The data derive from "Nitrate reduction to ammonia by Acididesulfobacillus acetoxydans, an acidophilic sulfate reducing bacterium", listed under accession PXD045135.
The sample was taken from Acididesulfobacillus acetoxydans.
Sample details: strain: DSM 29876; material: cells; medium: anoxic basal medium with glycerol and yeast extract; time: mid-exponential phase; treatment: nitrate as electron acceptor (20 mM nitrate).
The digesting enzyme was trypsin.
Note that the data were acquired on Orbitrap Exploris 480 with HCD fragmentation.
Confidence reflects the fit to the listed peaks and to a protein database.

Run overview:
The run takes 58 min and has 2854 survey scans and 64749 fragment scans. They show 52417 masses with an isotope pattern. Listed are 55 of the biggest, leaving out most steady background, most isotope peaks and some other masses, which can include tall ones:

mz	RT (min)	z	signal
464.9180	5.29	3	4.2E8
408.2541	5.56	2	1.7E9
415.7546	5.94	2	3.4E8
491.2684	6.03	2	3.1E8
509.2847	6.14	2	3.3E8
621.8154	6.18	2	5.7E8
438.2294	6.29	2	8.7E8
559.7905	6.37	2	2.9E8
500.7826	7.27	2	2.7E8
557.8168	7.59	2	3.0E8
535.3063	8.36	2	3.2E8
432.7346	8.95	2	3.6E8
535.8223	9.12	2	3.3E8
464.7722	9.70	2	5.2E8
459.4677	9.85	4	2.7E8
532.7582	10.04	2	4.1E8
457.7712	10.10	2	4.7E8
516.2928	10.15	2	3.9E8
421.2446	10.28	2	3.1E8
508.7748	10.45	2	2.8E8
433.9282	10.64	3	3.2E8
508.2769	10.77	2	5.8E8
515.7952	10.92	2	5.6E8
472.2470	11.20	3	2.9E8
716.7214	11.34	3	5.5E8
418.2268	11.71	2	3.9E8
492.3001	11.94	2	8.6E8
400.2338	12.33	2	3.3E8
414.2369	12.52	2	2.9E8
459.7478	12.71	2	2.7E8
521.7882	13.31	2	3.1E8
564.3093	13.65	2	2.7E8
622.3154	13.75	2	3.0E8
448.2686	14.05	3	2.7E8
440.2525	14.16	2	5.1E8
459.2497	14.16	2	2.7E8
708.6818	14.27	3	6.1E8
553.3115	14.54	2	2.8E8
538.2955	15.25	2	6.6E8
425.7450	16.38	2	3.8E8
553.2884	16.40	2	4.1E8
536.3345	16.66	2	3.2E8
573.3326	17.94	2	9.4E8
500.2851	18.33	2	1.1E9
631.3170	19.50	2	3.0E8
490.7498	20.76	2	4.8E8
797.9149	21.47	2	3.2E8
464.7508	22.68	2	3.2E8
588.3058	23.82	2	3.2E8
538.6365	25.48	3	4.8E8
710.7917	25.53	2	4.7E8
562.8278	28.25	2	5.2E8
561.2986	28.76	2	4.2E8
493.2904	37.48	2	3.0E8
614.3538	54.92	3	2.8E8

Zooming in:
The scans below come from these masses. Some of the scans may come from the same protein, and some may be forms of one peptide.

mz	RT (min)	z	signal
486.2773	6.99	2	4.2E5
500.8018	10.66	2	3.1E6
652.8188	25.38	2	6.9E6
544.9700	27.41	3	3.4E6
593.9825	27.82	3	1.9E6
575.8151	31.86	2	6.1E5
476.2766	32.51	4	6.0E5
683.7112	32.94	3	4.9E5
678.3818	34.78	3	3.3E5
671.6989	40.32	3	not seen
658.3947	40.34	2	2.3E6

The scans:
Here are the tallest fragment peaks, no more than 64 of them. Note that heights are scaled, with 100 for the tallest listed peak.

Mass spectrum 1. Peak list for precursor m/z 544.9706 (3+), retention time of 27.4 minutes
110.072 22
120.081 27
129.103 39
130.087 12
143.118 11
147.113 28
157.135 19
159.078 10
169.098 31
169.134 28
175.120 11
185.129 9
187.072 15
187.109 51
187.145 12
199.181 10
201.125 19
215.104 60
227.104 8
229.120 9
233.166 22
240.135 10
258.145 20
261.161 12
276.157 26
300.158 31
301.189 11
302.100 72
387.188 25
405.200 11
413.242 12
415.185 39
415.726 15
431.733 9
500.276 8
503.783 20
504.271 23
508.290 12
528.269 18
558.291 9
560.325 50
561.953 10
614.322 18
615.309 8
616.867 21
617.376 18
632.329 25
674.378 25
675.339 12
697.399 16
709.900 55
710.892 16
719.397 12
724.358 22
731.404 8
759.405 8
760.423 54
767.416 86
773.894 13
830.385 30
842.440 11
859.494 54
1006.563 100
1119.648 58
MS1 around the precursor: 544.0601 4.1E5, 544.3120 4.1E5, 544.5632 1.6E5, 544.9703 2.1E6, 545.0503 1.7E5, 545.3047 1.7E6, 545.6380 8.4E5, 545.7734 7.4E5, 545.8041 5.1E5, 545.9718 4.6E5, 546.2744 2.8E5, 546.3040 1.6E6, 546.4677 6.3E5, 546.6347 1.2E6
Annotated peaks:
147.113 → y1 +K
276.157 → y2 +E
405.200 → y3 +E
504.271 → y4 +V
632.329 → y5 +Q
760.423 → y6 +K
859.494 → y7 +V
1006.563 → y8 +F
503.783 → y8++
1119.648 → y9 +L
560.325 → y9++
616.867 → y10++ +I
674.378 → y11++ +D
709.900 → y12++ +A
767.416 → y13++ +D
215.104 → b2 +VD
129.103 → y1-H2O
130.087 → y1-NH3
387.188 → y3-H2O
614.322 → y5-H2O
187.109 → a2
258.145 → a3
159.078 → DA-CO internal
187.072 → DA internal
201.125 → DI-CO internal
229.120 → DI internal
233.166 → LF-CO internal
261.161 → LF internal
300.158 → ADI internal
302.100 → DAD internal
413.242 → ADIL internal
415.185 → DADI internal
120.081 → imm F
Top candidate: VDADILFVKQVEEK, probability 99%

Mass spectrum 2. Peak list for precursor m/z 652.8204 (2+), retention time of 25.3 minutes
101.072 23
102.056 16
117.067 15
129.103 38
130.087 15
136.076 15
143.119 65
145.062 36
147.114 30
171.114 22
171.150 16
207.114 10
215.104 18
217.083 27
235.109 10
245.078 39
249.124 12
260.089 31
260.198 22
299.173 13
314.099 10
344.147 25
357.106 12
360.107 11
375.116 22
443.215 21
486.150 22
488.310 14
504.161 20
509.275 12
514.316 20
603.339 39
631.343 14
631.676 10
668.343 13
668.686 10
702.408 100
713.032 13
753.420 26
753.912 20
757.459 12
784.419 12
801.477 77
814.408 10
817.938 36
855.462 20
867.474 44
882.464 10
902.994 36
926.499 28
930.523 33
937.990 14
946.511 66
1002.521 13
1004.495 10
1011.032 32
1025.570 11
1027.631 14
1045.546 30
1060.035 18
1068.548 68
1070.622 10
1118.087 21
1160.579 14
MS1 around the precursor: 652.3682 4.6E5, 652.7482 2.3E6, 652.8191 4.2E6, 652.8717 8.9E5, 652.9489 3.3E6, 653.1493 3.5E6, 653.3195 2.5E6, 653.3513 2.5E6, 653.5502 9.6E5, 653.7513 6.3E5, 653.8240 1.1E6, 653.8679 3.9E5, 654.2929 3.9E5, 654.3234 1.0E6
Annotated peaks:
147.114 → y1 +K
260.198 → y2 +L
488.310 → y4 +EV
603.339 → y5 +D
702.408 → y6 +V
801.477 → y7 +V
930.523 → y8 +E
1045.546 → y9 +D
1160.579 → y10 +D
145.062 → b2 +SG
260.089 → b3 +D
375.116 → b4 +D
504.161 → b5 +E
129.103 → y1-H2O
130.087 → y1-NH3
357.106 → b4-H2O
486.150 → b5-H2O
117.067 → a2
344.147 → DEV internal
360.107 → DDE internal
443.215 → DEVV internal
102.056 → imm E
Top candidate: SGDDEVVDEVLK, probability 99%

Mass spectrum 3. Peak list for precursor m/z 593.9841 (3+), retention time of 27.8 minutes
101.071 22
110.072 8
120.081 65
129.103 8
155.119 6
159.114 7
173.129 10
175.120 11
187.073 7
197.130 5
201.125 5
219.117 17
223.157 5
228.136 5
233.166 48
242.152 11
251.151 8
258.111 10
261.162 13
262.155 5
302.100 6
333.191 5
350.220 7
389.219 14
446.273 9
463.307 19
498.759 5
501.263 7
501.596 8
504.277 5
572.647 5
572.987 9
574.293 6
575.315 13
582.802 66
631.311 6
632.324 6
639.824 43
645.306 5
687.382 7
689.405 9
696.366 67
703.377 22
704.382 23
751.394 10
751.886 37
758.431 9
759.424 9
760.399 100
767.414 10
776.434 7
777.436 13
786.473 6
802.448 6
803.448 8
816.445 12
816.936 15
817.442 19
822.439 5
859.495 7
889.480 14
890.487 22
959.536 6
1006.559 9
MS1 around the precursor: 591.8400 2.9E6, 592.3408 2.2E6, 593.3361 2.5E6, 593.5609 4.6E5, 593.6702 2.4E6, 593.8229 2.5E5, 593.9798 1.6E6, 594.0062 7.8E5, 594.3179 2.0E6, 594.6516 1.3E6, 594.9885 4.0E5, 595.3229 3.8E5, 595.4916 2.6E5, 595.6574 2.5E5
Against scan 1, this peptide measures about 147.04 Da heavier. Shared peaks include scan 1's y5, y7, y8 and y13++.
Annotated peaks:
632.324 → y5
859.495 → y7 +VK
1006.559 → y8 +F
767.414 → y13++
816.936 → y14++ +V
129.103 → y1-H2O
219.117 → a2
572.647 → prec-CH4SO+++
101.071 → imm Q
120.081 → imm F
817.442 → y14++ M+1
Top candidate: M(ox)VDADILFVKQVEEK, probability 90%
Likely also present: HIVIPESISVQELASR (3+), giving y1 175.120, b2 251.151, y3 333.191, b3 350.220, y4 446.273, b4 463.307, y5 575.315, y6 703.377, b7 776.434, y7 802.448, y8 889.480

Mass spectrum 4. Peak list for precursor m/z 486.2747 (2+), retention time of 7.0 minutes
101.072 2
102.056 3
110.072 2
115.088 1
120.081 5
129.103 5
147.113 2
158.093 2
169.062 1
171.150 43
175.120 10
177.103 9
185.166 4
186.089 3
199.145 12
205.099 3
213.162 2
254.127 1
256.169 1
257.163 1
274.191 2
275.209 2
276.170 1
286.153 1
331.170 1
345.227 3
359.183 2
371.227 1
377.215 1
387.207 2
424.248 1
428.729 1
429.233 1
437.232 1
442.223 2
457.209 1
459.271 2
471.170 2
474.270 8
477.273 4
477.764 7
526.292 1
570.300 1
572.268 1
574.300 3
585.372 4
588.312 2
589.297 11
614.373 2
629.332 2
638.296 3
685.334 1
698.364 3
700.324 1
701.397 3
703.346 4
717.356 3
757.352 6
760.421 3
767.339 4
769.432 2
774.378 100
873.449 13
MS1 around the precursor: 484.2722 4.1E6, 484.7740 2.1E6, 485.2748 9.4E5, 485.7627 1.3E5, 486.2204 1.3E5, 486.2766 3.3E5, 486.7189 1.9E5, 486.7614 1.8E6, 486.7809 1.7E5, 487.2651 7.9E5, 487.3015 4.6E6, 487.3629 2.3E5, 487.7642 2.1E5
Annotated peaks:
175.120 → y1 +R
274.191 → y2 +V
459.271 → y4 +GQ
588.312 → y5 +E
701.397 → y6 +I
570.300 → b5
698.364 → b6 +Q
158.093 → y1-NH3
257.163 → y2-NH3
254.127 → b2-NH3
477.273 → prec-H2O++
477.764 → prec-NH3++
101.072 → imm Q
102.056 → imm E
Top candidate: NRIEGQVR, probability 90%

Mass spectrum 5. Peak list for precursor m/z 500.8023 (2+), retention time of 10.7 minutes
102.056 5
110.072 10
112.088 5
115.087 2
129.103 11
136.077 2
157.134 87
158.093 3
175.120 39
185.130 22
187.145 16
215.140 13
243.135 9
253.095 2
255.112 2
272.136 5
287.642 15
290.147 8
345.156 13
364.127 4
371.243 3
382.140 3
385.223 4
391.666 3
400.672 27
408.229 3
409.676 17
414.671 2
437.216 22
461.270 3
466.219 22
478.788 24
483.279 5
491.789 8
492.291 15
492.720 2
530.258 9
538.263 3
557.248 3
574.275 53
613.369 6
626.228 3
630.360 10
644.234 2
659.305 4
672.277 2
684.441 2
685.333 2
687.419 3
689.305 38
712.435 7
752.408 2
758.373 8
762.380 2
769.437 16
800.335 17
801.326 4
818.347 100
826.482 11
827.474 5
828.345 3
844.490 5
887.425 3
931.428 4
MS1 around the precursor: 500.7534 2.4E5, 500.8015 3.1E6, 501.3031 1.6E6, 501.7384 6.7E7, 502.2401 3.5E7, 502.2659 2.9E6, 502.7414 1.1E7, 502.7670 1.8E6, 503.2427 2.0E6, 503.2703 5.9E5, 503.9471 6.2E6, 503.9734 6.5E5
Annotated peaks:
175.120 → y1 +R
630.360 → y5
215.140 → b2 +TI
371.243 → b3 +R
613.369 → b5 +EL
712.435 → b6 +V
826.482 → b7 +N
158.093 → y1-NH3
272.136 → y2-NH3
769.437 → y6-NH3
385.223 → y6-NH3++
187.145 → a2
684.441 → a6
492.291 → prec-NH3++
102.056 → imm E
112.088 → imm R-NH3
Top candidate: TIRELVNR, probability 98%
Likely also present: AIEDHFDR (2+), giving b2 185.130, y2 290.147, y3 437.216, y4 574.275, y5 689.305, y6 818.347, y7 931.428

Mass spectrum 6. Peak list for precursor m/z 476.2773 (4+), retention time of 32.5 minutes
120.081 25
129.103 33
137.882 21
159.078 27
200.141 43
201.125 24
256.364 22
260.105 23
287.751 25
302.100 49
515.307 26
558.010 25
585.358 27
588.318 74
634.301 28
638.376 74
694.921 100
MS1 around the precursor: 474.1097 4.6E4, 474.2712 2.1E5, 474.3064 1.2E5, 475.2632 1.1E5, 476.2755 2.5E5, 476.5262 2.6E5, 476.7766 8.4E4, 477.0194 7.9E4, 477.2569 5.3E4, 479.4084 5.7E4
Annotated peaks:
515.307 → y8++
638.376 → y10++ +FV
694.921 → y11++ +L
200.141 → y3-NH3++
302.100 → DAD internal
120.081 → imm F
Top candidate: VDADILFVKQVEEKIR, probability 60% or another sequence or form, probability 40%

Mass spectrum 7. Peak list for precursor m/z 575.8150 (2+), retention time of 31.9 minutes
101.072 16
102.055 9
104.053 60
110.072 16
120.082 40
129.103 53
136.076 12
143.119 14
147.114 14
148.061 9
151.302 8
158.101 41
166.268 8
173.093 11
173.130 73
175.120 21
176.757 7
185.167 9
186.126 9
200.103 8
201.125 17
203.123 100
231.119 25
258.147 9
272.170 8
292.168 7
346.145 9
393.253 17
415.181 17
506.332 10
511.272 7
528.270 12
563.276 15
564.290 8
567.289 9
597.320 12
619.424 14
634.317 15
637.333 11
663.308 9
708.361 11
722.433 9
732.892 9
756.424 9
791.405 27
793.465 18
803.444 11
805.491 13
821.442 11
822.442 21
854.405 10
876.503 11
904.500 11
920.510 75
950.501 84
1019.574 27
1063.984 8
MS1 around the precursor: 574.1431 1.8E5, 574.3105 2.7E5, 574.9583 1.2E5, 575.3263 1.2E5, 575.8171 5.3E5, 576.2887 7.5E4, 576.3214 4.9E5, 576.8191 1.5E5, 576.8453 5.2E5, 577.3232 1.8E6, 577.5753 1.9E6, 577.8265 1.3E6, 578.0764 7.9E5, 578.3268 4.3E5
Annotated peaks:
147.114 → y1 +K
393.253 → y3 +FV
506.332 → y4 +L
619.424 → y5 +I
805.491 → y7 +AD
920.510 → y8 +D
1019.574 → y9 +V
231.119 → b2 +MV
346.145 → b3 +D
129.103 → y1-H2O
203.123 → a2
567.289 → prec-NH3++
415.181 → DADI internal
104.053 → imm M
120.082 → imm F
Top candidate: MVDADILFVK, probability 99%

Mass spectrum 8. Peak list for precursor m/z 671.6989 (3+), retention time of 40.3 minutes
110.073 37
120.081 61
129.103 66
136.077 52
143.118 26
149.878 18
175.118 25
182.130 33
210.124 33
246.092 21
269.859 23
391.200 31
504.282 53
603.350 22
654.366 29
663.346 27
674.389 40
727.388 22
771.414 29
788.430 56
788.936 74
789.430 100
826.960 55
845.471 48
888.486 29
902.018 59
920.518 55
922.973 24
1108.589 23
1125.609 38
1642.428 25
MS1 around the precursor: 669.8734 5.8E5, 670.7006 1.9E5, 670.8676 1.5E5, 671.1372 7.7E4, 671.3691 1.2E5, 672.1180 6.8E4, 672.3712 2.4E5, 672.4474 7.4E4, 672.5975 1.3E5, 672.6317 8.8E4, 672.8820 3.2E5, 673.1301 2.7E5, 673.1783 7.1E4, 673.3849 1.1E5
Annotated peaks:
175.118 → y1 +R
391.200 → y3 +SE
504.282 → y4 +I
603.350 → y5 +V
674.389 → y6 +A
888.486 → y8 +VD
771.414 → y14++
246.092 → b2 +MN
1125.609 → b10
1108.589 → b10-NH3
Top candidate: MNLLPKGEEIVDAVISER, probability 90%

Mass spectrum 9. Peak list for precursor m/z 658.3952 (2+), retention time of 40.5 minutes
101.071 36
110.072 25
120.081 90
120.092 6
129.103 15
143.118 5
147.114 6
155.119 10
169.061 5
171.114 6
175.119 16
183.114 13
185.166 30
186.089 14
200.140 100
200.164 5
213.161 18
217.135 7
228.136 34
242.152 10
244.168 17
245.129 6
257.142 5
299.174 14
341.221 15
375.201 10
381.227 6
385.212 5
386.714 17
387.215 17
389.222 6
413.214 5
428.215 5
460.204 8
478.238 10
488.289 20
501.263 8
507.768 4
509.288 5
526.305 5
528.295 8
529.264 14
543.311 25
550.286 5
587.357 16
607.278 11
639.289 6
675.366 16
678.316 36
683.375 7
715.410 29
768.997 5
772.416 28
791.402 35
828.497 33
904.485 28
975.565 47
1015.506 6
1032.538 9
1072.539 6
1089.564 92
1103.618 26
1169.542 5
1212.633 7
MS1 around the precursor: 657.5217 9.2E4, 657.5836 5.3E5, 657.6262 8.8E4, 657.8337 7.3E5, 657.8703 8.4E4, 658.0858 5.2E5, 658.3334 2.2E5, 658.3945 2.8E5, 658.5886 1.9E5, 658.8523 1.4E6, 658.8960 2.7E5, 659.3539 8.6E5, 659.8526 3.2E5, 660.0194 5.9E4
Annotated peaks:
175.119 → y1 +R
375.201 → y3 +AE
587.357 → y5 +VL
715.410 → y6 +Q
975.565 → y8 +FL
1103.618 → y9 +Q
213.161 → b2 +VL
341.221 → b3 +Q
488.289 → b4 +F
828.497 → b7 +LQV
543.311 → y9-H2O++
185.166 → a2
389.222 → LQF internal
101.071 → imm Q
120.081 → imm F
Top candidate: VLQFLQVLAER, probability 99%
Likely also present: NIGQLIAEAMEK (2+), giving y1 147.114, b2 228.136, b4 413.214, y4 478.238, y5 607.278, y6 678.316, y7 791.402, y8 904.485, y9 1032.538, y10 1089.564

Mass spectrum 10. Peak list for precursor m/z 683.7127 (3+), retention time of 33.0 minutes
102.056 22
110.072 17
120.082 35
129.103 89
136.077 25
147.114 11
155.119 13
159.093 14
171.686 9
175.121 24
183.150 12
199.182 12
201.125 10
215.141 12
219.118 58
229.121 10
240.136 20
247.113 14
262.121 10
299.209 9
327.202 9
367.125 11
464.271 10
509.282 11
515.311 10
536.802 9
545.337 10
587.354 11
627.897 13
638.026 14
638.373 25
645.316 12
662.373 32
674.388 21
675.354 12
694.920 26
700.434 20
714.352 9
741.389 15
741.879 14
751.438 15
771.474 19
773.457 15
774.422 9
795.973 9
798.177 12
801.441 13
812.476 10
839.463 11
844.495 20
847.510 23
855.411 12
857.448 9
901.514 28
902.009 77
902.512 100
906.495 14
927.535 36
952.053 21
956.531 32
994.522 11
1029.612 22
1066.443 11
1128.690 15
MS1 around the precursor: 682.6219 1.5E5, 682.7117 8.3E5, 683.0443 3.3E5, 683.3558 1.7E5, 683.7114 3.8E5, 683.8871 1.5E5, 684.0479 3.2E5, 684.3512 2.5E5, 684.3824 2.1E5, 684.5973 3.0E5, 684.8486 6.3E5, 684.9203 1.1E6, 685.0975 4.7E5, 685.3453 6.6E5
Relative to scan 3, this peptide measures about 269.19 Da heavier. Shifted by that mass, divided by the ion's charge: scan 3's y5 to 901.514 (y7 here), y7 to 1128.690 (y9 here), y13++ to 902.009 (y15++ here).
Annotated peaks:
175.121 → y1 +R
545.337 → y4 +EKI
674.388 → y5 +E
773.457 → y6 +V
901.514 → y7 +Q
1029.612 → y8 +K
515.311 → y8++
1128.690 → y9 +V
638.373 → y10++ +F
694.920 → y11++ +L
844.495 → y14++ +ADI
902.009 → y15++ +D
247.113 → b2 +M(ox)V
857.448 → b8-CH4SO
219.118 → a2
102.056 → imm E
120.082 → imm F
902.512 → y15++ M+1
Top candidate: M(ox)VDADILFVKQVEEKIR, probability 99%

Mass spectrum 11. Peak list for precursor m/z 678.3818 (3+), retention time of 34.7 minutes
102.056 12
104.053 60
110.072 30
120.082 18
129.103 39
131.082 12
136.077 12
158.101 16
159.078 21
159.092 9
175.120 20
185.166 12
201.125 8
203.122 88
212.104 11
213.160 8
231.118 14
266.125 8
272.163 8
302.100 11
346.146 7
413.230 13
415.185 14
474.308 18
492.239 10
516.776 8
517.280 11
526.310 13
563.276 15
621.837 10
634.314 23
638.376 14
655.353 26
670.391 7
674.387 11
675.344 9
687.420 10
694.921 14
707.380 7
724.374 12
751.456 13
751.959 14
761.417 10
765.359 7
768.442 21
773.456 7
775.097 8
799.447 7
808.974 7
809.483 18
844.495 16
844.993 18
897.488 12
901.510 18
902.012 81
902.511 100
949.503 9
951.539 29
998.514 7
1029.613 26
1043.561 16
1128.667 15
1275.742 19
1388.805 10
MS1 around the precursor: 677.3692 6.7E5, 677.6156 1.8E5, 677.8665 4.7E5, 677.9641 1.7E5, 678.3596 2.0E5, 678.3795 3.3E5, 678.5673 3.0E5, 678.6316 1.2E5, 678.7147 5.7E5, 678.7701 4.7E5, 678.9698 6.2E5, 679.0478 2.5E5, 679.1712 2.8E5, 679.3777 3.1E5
Compared with scan 10, the neutral mass is about 15.99 Da lighter. Shared peaks include scan 10's y6, y7, y8, y9, y10++, y11++, y14++ and y15++. Moved by the same mass: scan 10's b2 to 231.118.
Annotated peaks:
175.120 → y1 +R
674.387 → y5
773.456 → y6 +V
901.510 → y7 +Q
1029.613 → y8 +K
1128.667 → y9 +V
1275.742 → y10 +F
638.376 → y10++
694.921 → y11++ +L
751.456 → y12++ +I
808.974 → y13++ +D
844.495 → y14++ +A
902.012 → y15++ +D
951.539 → y16++ +V
231.118 → b2 +MV
346.146 → b3 +D
621.837 → b11-H2O++
203.122 → a2
302.100 → DAD internal
415.185 → DADI internal
102.056 → imm E
104.053 → imm M
120.082 → imm F
751.959 → y12++ M+1
844.993 → y14++ M+1
902.511 → y15++ M+1
Top candidate: MVDADILFVKQVEEKIR, probability 99%

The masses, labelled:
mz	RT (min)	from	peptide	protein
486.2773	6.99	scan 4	NRIEGQVR	Metal-sensitive transcriptional repressor (A0A8S0WM96)
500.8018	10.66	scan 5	TIRELVNR	Metal-sensitive transcriptional repressor (A0A8S0WM96)
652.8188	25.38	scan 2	SGDDEVVDEVLK	Metal-sensitive transcriptional repressor (A0A8S0WM96)
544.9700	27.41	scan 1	VDADILFVKQVEEK	MarR-type HTH domain protein (A0A8S0VVH8)
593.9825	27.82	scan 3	M(ox)VDADILFVKQVEEK	MarR-type HTH domain protein (A0A8S0VVH8)
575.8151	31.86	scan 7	MVDADILFVK	MarR-type HTH domain protein (A0A8S0VVH8)
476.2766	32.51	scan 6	VDADILFVKQVEEKIR (uncertain)	MarR-type HTH domain protein (A0A8S0VVH8), if the peptide is right
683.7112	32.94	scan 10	M(ox)VDADILFVKQVEEKIR	MarR-type HTH domain protein (A0A8S0VVH8)
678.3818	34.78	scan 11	MVDADILFVKQVEEKIR	MarR-type HTH domain protein (A0A8S0VVH8)
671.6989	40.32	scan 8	MNLLPKGEEIVDAVISER	MarR-type HTH domain protein (A0A8S0VVH8)
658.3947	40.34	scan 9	VLQFLQVLAER	MarR-type HTH domain protein (A0A8S0VVH8)

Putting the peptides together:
- Scans 1, 3, 7, 8, 9, 10 and 11: 6 peptides of MarR-type HTH domain protein (DEACI_0139, A0A8S0VVH8). These scans cover residues 1-17, 96-113 and 132-142 of its 154 residues. Scan 6 may belong here too.
- Scans 2, 4 and 5: 3 peptides of Metal-sensitive transcriptional repressor (DEACI_1057, A0A8S0WM96). These scans cover residues 28-35, 37-44 and 92-103 of its 110 residues.